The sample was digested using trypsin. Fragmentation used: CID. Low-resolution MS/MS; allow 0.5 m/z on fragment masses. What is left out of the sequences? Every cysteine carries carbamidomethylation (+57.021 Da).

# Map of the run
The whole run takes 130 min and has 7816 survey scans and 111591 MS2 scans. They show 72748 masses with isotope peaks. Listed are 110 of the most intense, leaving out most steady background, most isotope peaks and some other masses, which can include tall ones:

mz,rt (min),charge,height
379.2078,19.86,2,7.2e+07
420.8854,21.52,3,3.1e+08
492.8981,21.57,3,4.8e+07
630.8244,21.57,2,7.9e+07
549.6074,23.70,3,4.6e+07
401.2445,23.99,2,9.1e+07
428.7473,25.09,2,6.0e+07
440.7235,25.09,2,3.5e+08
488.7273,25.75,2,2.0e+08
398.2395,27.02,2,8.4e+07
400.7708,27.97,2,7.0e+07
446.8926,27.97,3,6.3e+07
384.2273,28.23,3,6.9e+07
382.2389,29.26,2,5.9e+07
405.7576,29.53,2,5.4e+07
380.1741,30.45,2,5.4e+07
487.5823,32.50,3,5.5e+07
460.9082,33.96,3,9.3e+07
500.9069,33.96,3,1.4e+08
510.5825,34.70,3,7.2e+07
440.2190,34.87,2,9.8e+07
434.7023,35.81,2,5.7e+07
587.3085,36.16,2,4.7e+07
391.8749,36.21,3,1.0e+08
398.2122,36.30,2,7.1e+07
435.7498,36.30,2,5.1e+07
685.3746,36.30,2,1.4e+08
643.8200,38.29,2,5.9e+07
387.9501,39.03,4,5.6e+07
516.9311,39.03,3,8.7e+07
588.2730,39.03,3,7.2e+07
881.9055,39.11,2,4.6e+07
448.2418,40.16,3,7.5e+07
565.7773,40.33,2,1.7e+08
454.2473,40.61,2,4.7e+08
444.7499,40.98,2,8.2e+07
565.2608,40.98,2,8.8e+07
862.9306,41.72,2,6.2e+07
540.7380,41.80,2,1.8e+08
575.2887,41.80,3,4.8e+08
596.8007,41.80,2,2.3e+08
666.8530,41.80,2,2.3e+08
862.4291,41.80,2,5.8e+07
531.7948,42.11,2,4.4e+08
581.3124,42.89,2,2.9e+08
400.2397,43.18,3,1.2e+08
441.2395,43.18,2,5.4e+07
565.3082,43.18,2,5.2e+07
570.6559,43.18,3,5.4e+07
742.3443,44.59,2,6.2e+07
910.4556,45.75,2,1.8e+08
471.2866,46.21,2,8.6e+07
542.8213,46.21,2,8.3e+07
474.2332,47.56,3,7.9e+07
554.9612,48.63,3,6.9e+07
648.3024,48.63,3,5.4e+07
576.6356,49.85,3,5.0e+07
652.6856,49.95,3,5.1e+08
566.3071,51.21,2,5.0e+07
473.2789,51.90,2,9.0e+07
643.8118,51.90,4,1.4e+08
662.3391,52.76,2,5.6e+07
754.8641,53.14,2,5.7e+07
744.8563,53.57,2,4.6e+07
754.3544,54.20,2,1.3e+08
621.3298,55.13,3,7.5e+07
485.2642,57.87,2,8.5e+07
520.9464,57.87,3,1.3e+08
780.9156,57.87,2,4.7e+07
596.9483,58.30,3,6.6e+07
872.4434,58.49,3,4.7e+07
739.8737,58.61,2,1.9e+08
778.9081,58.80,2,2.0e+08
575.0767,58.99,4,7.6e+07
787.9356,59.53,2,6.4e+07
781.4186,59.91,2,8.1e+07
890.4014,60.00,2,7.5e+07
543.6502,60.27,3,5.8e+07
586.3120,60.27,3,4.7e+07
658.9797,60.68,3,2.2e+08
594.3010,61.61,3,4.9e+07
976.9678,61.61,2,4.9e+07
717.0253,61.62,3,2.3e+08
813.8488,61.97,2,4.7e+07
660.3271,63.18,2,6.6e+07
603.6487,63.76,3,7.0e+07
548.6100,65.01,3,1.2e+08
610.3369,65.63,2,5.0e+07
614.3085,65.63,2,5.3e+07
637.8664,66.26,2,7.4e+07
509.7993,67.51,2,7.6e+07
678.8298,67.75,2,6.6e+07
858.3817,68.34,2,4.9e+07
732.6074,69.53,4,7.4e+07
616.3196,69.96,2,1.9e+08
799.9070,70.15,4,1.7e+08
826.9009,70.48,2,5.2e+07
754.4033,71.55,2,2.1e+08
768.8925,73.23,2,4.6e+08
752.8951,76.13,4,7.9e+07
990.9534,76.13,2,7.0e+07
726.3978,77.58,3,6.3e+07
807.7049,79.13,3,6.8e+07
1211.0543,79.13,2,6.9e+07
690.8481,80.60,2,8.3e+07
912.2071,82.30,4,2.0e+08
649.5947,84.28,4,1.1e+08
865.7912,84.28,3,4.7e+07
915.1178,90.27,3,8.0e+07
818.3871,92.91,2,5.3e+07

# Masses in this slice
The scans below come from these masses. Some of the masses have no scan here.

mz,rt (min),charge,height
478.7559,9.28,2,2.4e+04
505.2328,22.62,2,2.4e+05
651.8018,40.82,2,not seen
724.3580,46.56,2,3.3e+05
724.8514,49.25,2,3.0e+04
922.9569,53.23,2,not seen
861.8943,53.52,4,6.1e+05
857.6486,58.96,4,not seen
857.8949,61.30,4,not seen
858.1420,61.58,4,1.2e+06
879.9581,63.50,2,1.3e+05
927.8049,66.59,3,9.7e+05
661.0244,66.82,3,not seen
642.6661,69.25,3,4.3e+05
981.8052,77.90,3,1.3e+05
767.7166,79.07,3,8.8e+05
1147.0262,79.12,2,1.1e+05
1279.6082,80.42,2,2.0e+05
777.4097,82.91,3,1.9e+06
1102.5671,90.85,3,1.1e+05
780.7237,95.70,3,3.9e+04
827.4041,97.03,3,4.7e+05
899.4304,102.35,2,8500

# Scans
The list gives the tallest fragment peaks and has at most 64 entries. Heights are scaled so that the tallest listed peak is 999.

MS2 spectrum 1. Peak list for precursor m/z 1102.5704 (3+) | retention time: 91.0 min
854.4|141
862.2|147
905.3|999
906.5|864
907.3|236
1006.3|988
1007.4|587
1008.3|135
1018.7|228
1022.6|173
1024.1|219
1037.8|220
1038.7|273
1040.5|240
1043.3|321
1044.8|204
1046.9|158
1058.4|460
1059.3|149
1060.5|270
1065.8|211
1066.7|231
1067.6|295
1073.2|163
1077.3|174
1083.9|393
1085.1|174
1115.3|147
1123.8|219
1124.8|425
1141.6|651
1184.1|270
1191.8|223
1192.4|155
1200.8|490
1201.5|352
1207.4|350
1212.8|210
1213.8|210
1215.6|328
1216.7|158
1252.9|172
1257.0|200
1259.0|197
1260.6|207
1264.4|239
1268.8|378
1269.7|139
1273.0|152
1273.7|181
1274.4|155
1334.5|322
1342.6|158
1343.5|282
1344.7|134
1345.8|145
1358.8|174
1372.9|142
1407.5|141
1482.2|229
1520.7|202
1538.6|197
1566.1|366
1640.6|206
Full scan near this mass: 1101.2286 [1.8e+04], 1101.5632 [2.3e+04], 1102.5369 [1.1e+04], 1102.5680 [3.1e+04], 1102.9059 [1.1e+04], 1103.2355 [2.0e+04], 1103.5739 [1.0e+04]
Labelled peaks:
862.2	b8
905.3	y7
1006.3	y8
1007.4	y8 isotope
1058.4	b10
1059.3	b10 isotope
1200.8	b22++
1273.0	y22++
1334.5	y11
1566.1	b28++
Best hit: LEAFTQATPVPLEFVQQAQSLTPQDYNLR as its M+1 isotope
Conf.: outside chance
Not ruled out: LEAFTQATPVPLEFVQQAQSLTPQDYN(deam)LR (outside chance); LEAFTQATPVPLEFVQQAQSLTPQ(deam)DYNLR (outside chance)

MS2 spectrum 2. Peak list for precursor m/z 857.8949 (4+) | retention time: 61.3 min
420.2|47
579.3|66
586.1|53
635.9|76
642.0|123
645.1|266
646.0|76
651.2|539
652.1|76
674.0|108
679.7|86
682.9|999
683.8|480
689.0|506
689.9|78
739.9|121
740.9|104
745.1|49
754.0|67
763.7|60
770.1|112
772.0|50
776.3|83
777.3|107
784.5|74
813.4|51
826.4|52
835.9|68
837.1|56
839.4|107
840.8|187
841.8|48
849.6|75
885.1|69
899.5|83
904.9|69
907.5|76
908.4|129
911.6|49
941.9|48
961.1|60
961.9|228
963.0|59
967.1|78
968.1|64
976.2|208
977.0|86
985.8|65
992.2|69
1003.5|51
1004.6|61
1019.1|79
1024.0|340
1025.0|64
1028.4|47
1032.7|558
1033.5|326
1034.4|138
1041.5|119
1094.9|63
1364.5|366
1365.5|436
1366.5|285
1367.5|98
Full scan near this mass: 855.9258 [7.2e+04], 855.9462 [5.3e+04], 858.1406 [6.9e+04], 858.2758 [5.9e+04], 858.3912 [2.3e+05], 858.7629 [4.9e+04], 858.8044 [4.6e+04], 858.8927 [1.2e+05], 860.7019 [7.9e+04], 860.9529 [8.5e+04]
Labelled peaks:
420.2	y3
651.2	b16+++
674.0	b11++
682.9	y12++
689.0	b17+++
754.0	b12++
776.3	y6
907.5	b15++
961.9	y17++
976.2	b16++
1024.0	b17-H2O++ or b17-NH3++
1032.7	b17++
1041.5	y18++ or b27+++
1364.5	y12
Best hit: ESEKENYLSEHCPPLHIPGSMSEVQELCK as its M+1 isotope
Conf.: probable

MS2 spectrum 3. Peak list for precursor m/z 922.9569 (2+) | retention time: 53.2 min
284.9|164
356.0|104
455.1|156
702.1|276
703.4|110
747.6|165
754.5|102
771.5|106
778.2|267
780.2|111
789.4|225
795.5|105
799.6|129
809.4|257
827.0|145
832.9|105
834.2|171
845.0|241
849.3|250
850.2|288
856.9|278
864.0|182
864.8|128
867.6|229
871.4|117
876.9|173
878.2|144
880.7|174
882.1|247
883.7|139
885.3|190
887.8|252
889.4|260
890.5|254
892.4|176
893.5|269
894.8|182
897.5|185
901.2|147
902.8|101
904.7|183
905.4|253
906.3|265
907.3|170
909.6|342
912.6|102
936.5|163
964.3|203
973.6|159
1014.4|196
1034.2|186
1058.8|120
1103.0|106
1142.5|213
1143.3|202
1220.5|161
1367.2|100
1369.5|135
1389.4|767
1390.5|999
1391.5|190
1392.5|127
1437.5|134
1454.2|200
Labelled peaks:
356.0	b3
455.1	b4
702.1	y6
778.2	b7-NH3
795.5	b7
849.3	y7
936.5	y8
1142.5	b10
1389.4	y12
Best hit: VQQVPENISFPAEEEK as its M+1 isotope
Conf.: outside chance

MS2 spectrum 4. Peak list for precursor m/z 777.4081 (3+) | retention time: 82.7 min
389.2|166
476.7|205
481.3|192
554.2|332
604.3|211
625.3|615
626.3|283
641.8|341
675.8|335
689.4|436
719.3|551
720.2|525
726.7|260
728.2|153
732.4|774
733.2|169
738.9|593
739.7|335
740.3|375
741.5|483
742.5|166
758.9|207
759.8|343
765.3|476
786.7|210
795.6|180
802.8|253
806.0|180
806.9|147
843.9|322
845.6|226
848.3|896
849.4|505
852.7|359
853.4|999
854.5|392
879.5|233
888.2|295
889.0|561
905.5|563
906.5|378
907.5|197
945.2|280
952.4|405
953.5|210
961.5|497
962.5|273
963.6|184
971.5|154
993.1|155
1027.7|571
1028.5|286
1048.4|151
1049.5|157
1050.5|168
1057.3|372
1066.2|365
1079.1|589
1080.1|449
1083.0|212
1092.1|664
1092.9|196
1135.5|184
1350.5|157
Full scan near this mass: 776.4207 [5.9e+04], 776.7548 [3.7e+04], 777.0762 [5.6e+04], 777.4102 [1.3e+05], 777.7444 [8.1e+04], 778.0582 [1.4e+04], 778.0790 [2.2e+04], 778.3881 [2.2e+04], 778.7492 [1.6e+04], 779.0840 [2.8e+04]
Labelled peaks:
389.2	y3
476.7	b9++
481.3	y8++
554.2	b5
604.3	y5
625.3	b6 or y11++
641.8	b12++
675.8	b13-H2O++
689.4	y12++
719.3	y6
732.4	b14-H2O++
738.9	y13++
740.3	b7
741.5	b14++
795.6	y14++
806.0	b15++
848.3	y7
849.4	y7 isotope
852.7	y15++
853.4	b8
854.5	b8 isotope
879.5	y16-H2O++
888.2	y16++
945.2	y17++
952.4	b9
953.5	b9 isotope
961.5	y8
962.5	y8 isotope
971.5	b18++
1027.7	b19++
1048.4	y9
1066.2	y19++
1083.0	b20-H2O++
1092.1	b20++
1135.5	y10
Best hit: VVELLADIVQNSSLEDSQIEK as its M+1 isotope
Conf.: probable

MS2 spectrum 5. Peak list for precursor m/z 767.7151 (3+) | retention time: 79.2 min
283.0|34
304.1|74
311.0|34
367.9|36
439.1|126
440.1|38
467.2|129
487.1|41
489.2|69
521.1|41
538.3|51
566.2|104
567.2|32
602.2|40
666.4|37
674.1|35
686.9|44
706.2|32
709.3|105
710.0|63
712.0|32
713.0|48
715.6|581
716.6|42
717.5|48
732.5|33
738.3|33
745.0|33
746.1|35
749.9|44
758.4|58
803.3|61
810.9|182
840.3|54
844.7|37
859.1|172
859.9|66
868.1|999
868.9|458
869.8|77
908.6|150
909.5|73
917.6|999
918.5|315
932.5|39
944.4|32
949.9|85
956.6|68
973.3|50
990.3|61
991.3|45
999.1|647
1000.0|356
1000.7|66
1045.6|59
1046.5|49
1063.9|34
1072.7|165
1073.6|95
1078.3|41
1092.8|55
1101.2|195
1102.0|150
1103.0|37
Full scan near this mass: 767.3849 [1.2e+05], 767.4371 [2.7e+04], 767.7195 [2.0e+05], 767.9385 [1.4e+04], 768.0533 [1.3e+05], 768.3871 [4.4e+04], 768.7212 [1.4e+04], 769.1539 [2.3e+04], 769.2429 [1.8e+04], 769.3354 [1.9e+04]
Labelled peaks:
304.1	b3
439.1	a4
467.2	b4
566.2	b5
567.2	b5 isotope
686.9	y12++
715.6	y18+++
803.3	y6
810.9	y14++
859.1	y15-H2O++
868.1	y15++
908.6	y16-H2O++
917.6	y16++
973.3	y8
999.1	y17++
1072.7	y18++
1101.2	y19++
Best hit: VGFYVNTFQSIAGLEENFHK as its M+1 isotope
Conf.: probable

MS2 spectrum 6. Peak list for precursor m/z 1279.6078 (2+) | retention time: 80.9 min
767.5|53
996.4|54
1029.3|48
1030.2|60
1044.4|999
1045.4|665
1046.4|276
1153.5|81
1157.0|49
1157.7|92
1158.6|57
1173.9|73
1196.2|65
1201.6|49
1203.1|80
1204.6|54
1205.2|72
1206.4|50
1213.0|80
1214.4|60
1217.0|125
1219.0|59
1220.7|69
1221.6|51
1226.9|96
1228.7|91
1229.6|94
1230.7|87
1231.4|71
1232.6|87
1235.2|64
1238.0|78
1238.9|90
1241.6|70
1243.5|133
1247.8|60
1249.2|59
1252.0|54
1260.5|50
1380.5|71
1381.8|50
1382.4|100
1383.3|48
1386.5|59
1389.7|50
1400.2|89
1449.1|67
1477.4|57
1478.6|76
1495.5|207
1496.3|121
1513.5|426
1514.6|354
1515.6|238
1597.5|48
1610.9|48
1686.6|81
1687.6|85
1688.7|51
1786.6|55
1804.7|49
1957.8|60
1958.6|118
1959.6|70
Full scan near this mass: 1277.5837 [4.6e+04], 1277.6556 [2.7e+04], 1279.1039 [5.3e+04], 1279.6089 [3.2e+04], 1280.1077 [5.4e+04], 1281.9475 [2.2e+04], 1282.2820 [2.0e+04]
Labelled peaks:
1044.4	y9
1045.4	y9 isotope
1157.7	y10
1158.6	y10 isotope
1243.5	y24++
1382.4	b15-H2O
1383.3	b15-H2O isotope
1495.5	b16-H2O
1496.3	b16-H2O isotope
1513.5	b16
1514.6	y13
1515.6	y13 isotope
1686.6	y15
1687.6	y15 isotope
1957.8	y18
Best hit: AGAGEVN(deam)GDVGDEDLLPGYLNDIPR as its M+1 isotope
Conf.: uncertain
Not ruled out: AGAGEVN(deam)GDVGDEDLLPGYLN(deam)DIPR (outside chance)

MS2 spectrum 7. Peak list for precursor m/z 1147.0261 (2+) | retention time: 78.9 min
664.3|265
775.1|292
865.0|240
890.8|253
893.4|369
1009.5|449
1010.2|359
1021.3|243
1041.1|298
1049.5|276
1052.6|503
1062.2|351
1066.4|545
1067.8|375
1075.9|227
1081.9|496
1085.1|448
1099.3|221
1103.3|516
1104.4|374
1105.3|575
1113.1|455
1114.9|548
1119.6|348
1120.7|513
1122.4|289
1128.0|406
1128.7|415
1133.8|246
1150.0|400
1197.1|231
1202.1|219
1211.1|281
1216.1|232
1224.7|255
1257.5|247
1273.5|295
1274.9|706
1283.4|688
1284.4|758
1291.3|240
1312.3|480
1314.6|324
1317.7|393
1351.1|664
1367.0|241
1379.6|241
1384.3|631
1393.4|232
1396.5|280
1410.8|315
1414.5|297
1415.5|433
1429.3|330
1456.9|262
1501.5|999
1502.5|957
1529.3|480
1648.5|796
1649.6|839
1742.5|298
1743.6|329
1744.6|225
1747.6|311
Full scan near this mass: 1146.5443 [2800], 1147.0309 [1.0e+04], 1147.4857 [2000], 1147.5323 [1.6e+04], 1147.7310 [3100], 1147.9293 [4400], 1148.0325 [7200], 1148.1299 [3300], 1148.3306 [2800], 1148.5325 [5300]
Labelled peaks:
664.3	y5
775.1	b8-NH3
893.4	y7
1010.2	b10
1021.3	y8
1283.4	y10
1396.5	y11-H2O
1414.5	y11
1501.5	y12
1502.5	y12 isotope
1648.5	y13
1649.6	y13 isotope
1742.5	b16
1743.6	b16 isotope
1747.6	y14
Best hit: AEGSSNVFSMFDQTQIQEFK
Conf.: probable

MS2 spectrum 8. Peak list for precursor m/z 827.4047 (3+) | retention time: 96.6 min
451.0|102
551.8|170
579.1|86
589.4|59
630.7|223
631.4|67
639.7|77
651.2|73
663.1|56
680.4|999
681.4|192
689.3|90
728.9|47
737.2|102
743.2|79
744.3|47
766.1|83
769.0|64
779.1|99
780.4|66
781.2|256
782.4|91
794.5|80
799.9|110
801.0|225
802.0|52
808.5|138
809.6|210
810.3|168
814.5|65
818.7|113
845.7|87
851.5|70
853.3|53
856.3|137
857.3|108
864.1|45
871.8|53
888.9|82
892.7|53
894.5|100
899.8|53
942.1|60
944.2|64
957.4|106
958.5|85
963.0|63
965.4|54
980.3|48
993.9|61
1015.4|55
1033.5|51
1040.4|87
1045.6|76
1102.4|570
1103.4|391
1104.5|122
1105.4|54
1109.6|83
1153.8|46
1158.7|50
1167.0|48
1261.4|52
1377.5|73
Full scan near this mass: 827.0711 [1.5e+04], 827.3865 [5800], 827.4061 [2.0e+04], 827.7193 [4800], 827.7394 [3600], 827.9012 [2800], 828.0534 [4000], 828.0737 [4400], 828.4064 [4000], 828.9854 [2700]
Labelled peaks:
551.8	y9++
589.4	b9++
651.2	y5
680.4	b11-H2O++
689.3	b11++
794.5	b13++
851.5	b7
1102.4	y9
1103.4	y9 isotope
1109.6	b18++
1377.5	b11
Best hit: HGWEELVYYTVPLIQEMESR as its M+1 isotope
Conf.: probable

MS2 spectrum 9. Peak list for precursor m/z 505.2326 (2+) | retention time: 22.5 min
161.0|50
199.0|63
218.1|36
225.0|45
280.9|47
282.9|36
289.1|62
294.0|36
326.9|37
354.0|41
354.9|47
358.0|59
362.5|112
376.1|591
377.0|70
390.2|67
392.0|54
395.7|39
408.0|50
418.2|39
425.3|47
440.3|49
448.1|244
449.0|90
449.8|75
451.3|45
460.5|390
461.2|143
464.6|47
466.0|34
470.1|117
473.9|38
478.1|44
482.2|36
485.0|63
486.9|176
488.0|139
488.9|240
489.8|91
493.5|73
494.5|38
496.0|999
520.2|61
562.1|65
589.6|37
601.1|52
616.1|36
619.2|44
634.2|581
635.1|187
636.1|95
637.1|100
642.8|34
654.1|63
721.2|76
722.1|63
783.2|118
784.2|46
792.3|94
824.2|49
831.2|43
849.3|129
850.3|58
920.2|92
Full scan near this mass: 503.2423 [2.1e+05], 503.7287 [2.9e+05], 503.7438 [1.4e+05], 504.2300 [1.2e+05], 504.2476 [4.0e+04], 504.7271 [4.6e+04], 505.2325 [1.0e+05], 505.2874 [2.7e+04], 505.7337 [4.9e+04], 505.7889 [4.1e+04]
Labelled peaks:
161.0	y2
289.1	y4
358.0	y5-H2O
376.1	y5
377.0	y5 isotope
478.1	a5
496.0	p-H2O++
616.1	b6-H2O
634.2	b6
635.1	b6 isotope
721.2	b7
831.2	b9-H2O
849.3	b9
850.3	b9 isotope
920.2	b10
Best hit: YTPSGQSGAAA
Conf.: secure

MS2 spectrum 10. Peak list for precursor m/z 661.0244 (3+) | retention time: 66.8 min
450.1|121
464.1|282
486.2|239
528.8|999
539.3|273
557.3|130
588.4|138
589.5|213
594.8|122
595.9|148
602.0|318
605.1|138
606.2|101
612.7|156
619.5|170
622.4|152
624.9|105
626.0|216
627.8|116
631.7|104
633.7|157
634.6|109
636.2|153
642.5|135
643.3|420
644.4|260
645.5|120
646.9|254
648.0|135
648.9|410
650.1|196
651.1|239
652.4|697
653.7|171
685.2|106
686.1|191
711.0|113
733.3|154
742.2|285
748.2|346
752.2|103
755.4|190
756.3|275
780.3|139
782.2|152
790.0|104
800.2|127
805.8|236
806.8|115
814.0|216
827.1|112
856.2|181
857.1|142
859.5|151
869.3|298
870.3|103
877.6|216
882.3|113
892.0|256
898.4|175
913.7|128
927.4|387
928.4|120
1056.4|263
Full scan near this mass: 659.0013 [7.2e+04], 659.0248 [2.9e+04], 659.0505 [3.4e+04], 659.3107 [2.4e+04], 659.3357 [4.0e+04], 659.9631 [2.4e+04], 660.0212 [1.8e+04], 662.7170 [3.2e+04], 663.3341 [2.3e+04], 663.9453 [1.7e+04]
Labelled peaks: nothing assigned
Best hit: unknown

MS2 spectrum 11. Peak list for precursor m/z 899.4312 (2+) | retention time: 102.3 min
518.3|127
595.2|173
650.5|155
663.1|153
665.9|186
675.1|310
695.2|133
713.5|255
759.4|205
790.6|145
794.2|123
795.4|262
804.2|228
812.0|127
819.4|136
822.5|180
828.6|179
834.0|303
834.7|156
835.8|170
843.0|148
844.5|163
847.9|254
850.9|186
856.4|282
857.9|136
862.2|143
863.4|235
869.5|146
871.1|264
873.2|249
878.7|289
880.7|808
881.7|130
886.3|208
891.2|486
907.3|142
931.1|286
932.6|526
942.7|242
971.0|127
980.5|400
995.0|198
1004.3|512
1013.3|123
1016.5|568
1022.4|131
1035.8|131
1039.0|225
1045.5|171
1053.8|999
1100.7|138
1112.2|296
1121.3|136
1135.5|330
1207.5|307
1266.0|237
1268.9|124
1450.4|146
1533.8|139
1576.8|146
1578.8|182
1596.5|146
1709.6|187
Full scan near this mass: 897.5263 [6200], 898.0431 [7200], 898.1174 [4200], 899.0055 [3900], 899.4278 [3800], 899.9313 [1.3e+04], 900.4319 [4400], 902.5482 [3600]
Labelled peaks: nothing assigned
Best hit: no peptide assigned

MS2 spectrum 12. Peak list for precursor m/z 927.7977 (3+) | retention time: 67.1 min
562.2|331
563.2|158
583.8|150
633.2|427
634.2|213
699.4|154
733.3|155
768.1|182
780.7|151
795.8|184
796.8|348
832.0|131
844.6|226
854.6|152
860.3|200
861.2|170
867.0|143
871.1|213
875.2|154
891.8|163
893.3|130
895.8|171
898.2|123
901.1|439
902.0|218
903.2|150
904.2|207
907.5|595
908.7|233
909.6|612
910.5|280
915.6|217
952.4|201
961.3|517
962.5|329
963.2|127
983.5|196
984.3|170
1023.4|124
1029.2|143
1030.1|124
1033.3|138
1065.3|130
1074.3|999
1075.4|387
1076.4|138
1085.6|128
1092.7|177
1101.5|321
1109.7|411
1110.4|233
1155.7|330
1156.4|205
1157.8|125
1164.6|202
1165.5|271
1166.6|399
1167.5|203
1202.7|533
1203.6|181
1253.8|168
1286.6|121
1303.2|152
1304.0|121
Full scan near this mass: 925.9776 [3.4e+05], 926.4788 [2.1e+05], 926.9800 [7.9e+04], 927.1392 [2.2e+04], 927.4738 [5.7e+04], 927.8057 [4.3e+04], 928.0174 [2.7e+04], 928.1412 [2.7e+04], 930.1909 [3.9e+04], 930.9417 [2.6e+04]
Labelled peaks:
562.2	y5
563.2	y5 isotope
633.2	y6
634.2	y6 isotope
733.3	b14++
795.8	y15++
860.3	y8
961.3	y9
962.5	y9 isotope
1074.3	b20++ or y10
1110.4	b21++
1202.7	b23++
Best hit: FAAEHTIFASN(deam)TSSLQITNIANATTR as its M+1 isotope
Conf.: uncertain
Not ruled out: FAAEHTIFASN(deam)TSSLQITN(deam)IANATTR (outside chance); FAAEHTIFASNTSSLQ(deam)ITNIANATTR as its M+1 isotope (outside chance); FAAEHTIFASN(deam)TSSLQITNIAN(deam)ATTR (outside chance)

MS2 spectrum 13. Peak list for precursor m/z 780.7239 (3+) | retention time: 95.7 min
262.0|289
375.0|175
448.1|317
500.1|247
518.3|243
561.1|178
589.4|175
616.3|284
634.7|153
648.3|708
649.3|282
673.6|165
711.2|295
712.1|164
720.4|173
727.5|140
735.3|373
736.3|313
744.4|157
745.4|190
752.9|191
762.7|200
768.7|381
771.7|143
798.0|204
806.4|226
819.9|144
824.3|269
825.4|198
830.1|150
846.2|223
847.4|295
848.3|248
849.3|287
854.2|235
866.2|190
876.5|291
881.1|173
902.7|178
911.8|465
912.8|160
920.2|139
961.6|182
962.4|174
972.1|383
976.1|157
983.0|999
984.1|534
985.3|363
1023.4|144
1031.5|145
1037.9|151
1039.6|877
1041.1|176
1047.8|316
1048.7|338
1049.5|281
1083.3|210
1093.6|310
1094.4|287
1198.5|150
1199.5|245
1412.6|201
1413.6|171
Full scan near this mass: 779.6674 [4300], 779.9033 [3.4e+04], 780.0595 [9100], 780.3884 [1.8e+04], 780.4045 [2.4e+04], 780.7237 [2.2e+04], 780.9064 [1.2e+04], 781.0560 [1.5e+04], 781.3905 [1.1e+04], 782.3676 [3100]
Labelled peaks:
262.0	y2
375.0	y3
518.3	b5
589.4	b6
616.3	y5
727.5	y6-H2O
745.4	y6
798.0	b16++
846.2	y7 or b8-H2O
847.4	b8-NH3
911.8	y17++
976.1	y18-H2O++
983.0	b19++
1039.6	b20++
1083.3	b21++
Best hit: EVAAFAQFGSDLDAATQ(deam)QLLSR as its M+1 isotope
Conf.: uncertain
Not ruled out: EVAAFAQ(deam)FGSDLDAATQQLLSR as its M+1 isotope (outside chance)

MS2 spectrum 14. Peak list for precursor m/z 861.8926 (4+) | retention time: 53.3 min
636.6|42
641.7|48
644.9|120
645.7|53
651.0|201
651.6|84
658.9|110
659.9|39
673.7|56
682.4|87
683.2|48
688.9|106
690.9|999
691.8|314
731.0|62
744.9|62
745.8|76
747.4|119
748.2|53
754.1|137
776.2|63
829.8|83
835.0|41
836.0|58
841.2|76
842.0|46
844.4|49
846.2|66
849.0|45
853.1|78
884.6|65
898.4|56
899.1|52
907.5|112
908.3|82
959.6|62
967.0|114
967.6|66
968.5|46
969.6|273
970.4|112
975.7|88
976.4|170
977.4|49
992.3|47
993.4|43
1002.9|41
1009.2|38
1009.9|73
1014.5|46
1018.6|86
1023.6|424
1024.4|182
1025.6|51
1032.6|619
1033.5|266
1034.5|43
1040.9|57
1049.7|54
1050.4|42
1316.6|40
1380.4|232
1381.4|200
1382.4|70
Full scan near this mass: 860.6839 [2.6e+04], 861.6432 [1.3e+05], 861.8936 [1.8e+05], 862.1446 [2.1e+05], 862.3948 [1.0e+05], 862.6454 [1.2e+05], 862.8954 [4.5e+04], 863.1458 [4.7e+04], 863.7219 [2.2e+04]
Labelled peaks:
651.0	b16+++
688.9	b17+++
690.9	y12++
747.4	y13++
754.1	b12++
907.5	b15++
967.0	b16-H2O++
969.6	y17++
976.4	b8-NH3 or b16++
1023.6	b17-H2O++
1032.6	b17++
1049.7	y18++
1380.4	y12
1381.4	y12 isotope
Best hit: ESEKENYLSEHCPPLHIPGSM(ox)SEVQELCK as its M+1 isotope
Conf.: favoured
Not ruled out: ESEKEN(deam)YLSEHCPPLHIP(ox)GSMSEVQELCK (outside chance)

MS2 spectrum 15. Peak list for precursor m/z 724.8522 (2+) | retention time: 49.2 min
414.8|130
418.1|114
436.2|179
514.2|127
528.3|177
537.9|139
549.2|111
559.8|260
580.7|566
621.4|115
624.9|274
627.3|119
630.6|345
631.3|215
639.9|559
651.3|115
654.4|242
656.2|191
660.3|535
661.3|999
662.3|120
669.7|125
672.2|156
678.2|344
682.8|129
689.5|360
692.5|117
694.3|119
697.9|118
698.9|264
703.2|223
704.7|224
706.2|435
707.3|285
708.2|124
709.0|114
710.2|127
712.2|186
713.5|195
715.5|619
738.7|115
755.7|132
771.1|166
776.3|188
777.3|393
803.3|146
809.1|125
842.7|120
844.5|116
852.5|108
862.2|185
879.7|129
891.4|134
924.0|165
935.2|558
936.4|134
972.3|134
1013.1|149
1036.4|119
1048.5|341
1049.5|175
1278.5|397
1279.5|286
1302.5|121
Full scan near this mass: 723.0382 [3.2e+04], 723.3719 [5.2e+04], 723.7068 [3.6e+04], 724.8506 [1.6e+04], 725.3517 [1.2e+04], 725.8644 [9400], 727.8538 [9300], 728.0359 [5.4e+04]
Labelled peaks:
418.1	y3-H2O
436.2	y3
514.2	b5
549.2	y4
639.9	y11++
660.3	y5-H2O
672.2	b7
678.2	y5
689.5	y12++
715.5	p-H2O++
777.3	y6
935.2	y8
936.4	y8 isotope
1048.5	y9
1049.5	y9 isotope
1278.5	y11
1279.5	y11 isotope
1302.5	b12
Best hit: AVN(deam)DLGTVEIECK
Conf.: probable

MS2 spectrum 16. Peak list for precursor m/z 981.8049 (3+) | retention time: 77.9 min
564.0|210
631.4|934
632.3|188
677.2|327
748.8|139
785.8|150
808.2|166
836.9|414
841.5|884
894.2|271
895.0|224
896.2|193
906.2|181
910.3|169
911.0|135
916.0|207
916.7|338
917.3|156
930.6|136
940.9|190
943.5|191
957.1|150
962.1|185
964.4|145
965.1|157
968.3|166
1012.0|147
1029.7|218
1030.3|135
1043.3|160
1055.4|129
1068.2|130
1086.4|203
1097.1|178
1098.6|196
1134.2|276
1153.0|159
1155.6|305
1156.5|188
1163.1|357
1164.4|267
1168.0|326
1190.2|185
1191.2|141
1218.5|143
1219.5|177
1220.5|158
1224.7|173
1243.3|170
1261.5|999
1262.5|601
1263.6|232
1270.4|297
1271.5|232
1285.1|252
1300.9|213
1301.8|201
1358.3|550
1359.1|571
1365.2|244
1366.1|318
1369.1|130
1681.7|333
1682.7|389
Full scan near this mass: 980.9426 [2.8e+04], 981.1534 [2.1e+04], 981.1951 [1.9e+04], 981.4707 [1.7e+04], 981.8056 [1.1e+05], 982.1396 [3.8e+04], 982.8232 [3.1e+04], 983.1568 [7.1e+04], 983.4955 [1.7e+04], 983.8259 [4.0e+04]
Labelled peaks:
564.0	y6
631.4	y13++
677.2	y7
748.8	b12++
808.2	y8
836.9	y17++
841.5	b14++
894.2	y18++
943.5	y26+++
1029.7	y20++
1068.2	b19++
1086.4	y21++
1155.6	b9
1156.5	b9 isotope
1168.0	y22++
1190.2	b21++
1218.5	b22++
1261.5	y13
1262.5	y13 isotope
1270.4	b10
1271.5	b10 isotope
1285.1	y24++
1358.3	y25++
1681.7	b14
1682.7	b14 isotope
Best hit: NIFSFYLNRDPEGQPGGELMLGGTDSK as its M+1 isotope
Conf.: probable

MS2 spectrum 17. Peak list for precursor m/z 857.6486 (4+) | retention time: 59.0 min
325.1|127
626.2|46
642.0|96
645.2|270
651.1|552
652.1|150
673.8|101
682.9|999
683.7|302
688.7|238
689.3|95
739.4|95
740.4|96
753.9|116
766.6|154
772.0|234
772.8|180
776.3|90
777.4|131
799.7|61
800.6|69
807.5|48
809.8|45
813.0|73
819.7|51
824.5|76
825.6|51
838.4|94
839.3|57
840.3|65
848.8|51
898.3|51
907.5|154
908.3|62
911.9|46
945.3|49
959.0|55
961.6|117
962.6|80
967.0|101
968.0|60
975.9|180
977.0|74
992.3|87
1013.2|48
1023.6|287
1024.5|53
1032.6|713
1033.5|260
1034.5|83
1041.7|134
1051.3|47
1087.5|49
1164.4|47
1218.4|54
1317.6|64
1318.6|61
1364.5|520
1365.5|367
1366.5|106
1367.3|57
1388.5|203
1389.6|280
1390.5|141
Labelled peaks:
651.1	b16+++
673.8	b11++
682.9	y12++
739.4	y13++
740.4	b19+++ or y19+++
753.9	b12++
776.3	y6
907.5	b15++
961.6	y17++
967.0	b16-H2O++
975.9	b16++
992.3	y8
1023.6	b17-H2O++
1032.6	b17++
1041.7	y18++
1317.6	b23-H2O++
1364.5	y12
1365.5	y12 isotope
Best hit: ESEKENYLSEHCPPLHIPGSMSEVQELCK
Conf.: probable

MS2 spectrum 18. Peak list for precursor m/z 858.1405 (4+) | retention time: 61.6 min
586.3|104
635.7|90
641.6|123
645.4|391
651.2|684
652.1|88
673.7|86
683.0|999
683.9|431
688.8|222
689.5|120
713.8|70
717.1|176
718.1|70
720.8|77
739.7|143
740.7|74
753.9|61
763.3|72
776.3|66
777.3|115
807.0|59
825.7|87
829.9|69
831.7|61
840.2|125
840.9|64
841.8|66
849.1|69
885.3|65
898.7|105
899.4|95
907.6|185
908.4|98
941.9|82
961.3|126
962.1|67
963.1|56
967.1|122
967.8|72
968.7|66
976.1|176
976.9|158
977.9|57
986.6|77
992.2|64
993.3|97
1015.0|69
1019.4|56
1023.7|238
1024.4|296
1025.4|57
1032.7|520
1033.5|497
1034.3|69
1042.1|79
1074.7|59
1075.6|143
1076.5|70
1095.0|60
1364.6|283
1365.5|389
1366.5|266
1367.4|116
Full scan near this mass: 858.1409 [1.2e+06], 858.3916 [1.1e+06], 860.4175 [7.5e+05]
Labelled peaks:
641.6	y17+++
651.2	b16+++
673.7	b11++
688.8	b17+++
717.1	b6
718.1	b6 isotope
753.9	b12++
777.3	y6
907.6	b15++
967.1	b16-H2O++
976.1	b16++
993.3	y8 or b8
1023.7	b17-H2O++
1032.7	b17++
1042.1	y18++
1365.5	y12
1366.5	y12 isotope
Best hit: ESEKENYLSEHCPPLHIPGSMSEVQ(deam)ELCK as its M+1 isotope
Conf.: favoured
Not ruled out: ESEKEN(deam)YLSEHCPPLHIPGSMSEVQELCK as its M+1 isotope (outside chance)

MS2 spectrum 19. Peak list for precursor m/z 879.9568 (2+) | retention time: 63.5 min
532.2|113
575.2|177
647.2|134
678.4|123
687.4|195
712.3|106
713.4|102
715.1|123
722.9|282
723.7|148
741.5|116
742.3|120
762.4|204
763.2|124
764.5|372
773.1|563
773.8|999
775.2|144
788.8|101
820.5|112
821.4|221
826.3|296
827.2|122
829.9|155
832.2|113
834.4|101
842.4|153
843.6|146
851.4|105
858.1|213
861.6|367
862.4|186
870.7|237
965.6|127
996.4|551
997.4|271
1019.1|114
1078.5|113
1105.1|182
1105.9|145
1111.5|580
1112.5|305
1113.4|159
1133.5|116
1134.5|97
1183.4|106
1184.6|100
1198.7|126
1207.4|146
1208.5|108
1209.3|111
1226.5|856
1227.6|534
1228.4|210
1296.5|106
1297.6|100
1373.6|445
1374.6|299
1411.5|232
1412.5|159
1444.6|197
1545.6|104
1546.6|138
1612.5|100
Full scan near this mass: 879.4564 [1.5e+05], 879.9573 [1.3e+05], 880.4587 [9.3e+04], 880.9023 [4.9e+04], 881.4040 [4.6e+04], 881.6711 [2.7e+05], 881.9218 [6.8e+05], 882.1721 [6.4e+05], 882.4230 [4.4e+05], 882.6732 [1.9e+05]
Labelled peaks:
532.2	b5
575.2	y5
647.2	b6
687.4	y12++
712.3	y6
722.9	y13++
762.4	b7
763.2	b7 isotope
773.8	y14++
826.3	y7
827.2	y7 isotope
829.9	y15++
996.4	y9
997.4	y9 isotope
1111.5	y10
1112.5	y10 isotope
1183.4	b11
1184.6	b11 isotope
1226.5	y11
1227.6	y11 isotope
1296.5	b12
1297.6	b12 isotope
1373.6	y12
1374.6	y12 isotope
1411.5	b13
1412.5	b13 isotope
1444.6	y13
1545.6	y14
Best hit: VITAFN(deam)DGLNHLDSLK as its M+1 isotope
Conf.: probable

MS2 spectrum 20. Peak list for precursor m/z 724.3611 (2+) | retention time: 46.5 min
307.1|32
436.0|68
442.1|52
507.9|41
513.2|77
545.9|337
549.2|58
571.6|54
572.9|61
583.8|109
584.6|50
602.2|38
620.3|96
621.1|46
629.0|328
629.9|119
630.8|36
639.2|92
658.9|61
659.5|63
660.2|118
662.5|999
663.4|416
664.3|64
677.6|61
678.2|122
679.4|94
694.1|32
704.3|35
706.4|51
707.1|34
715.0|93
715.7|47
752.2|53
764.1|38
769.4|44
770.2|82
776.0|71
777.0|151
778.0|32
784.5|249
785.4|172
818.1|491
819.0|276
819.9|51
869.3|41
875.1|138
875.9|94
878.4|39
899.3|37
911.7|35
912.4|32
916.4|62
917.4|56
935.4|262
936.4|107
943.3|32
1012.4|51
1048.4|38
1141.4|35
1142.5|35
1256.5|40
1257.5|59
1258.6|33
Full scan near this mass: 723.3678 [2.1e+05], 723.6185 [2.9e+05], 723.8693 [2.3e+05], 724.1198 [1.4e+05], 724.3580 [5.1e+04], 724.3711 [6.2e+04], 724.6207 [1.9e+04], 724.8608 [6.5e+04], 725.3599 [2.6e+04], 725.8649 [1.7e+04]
Against scan 15, the neutral mass is about 0.98 Da lighter. Shared peaks include scan 15's y3, y4, y5, y8 and y9.
Labelled peaks:
307.1	y2
436.0	y3
513.2	b5
549.2	y4
639.2	y11++
660.2	y5-H2O
678.2	y5
715.0	p-H2O++
752.2	b8-H2O
770.2	b8
878.4	y7
899.3	b9
935.4	y8
936.4	y8 isotope
1012.4	b10
1048.4	y9
1141.4	b11
Best hit: AVNDLGTVEIECK
Conf.: secure

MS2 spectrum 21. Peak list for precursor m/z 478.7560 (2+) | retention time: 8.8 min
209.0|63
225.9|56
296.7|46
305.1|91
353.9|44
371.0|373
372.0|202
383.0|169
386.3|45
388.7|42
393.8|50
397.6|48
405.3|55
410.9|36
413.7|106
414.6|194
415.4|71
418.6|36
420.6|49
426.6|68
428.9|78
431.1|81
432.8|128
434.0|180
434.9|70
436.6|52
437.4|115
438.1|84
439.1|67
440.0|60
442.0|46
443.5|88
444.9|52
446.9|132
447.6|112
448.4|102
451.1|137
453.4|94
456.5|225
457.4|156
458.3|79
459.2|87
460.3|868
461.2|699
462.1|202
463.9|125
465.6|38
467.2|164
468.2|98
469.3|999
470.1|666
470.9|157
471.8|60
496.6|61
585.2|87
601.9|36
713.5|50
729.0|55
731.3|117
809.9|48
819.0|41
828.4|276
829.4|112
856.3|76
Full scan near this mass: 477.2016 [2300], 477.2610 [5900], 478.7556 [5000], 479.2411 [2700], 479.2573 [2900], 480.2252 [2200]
Labelled peaks:
209.0	b2-NH3
414.6	y7++
438.1	b4-H2O
469.3	p-H2O++
585.2	b5
731.3	y6
828.4	y7
829.4	y7 isotope
Best hit: KPTEEQPK
Conf.: probable

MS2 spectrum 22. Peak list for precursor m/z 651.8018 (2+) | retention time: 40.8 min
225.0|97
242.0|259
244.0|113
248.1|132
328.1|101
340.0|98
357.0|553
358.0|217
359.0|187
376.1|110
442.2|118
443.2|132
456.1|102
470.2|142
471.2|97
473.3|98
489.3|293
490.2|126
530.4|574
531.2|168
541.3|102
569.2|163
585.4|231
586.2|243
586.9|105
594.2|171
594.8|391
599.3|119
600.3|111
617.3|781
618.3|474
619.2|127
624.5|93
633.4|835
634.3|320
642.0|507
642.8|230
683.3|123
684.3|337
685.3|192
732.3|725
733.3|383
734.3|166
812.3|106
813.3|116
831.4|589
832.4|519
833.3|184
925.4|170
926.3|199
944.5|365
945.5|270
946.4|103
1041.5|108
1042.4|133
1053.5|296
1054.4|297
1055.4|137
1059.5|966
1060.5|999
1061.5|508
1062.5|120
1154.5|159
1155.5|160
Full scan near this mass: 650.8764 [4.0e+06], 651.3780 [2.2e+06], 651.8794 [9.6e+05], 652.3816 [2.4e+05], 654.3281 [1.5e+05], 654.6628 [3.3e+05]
Labelled peaks:
244.0	b3
442.2	a5
470.2	b5
541.3	a6
569.2	b6
642.0	p-H2O++
684.3	b7
685.3	b7 isotope
733.3	y6
734.3	y6 isotope
813.3	b8-H2O
831.4	b8
832.4	y7
833.3	y7 isotope
1041.5	y9-NH3 or b10-NH3
1155.5	b11
Best hit: GEGPEVDM(ox)NLPK as its M+1 isotope
Conf.: uncertain
Not ruled out: GEGPEVDM(ox)N(deam)LPK (outside chance)

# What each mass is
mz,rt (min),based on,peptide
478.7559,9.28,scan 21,KPTEEQPK
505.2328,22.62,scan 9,YTPSGQSGAAA
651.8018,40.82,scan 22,GEGPEVDM(ox)NLPK as its M+1 isotope (uncertain)
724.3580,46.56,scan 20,AVNDLGTVEIECK
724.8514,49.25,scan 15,AVN(deam)DLGTVEIECK
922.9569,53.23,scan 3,VQQVPENISFPAEEEK as its M+1 isotope (only a guess)
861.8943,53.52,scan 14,ESEKENYLSEHCPPLHIPGSM(ox)SEVQELCK as its M+1 isotope (modification uncertain)
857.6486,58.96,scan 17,ESEKENYLSEHCPPLHIPGSMSEVQELCK
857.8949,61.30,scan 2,ESEKENYLSEHCPPLHIPGSMSEVQELCK as its M+1 isotope
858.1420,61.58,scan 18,ESEKENYLSEHCPPLHIPGSMSEVQ(deam)ELCK as its M+1 isotope (uncertain)
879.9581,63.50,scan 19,VITAFN(deam)DGLNHLDSLK as its M+1 isotope
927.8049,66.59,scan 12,FAAEHTIFASN(deam)TSSLQITNIANATTR as its M+1 isotope (only a guess)
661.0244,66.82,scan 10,unknown
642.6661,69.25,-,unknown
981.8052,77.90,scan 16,NIFSFYLNRDPEGQPGGELMLGGTDSK as its M+1 isotope
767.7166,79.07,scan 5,VGFYVNTFQSIAGLEENFHK as its M+1 isotope
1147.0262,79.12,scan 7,AEGSSNVFSMFDQTQIQEFK
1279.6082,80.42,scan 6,AGAGEVN(deam)GDVGDEDLLPGYLNDIPR as its M+1 isotope (uncertain)
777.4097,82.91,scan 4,VVELLADIVQNSSLEDSQIEK as its M+1 isotope
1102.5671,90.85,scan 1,LEAFTQATPVPLEFVQQAQSLTPQDYNLR as its M+1 isotope (only a guess)
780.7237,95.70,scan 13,EVAAFAQFGSDLDAATQ(deam)QLLSR as its M+1 isotope (only a guess)
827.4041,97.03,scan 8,HGWEELVYYTVPLIQEMESR as its M+1 isotope
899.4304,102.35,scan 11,unknown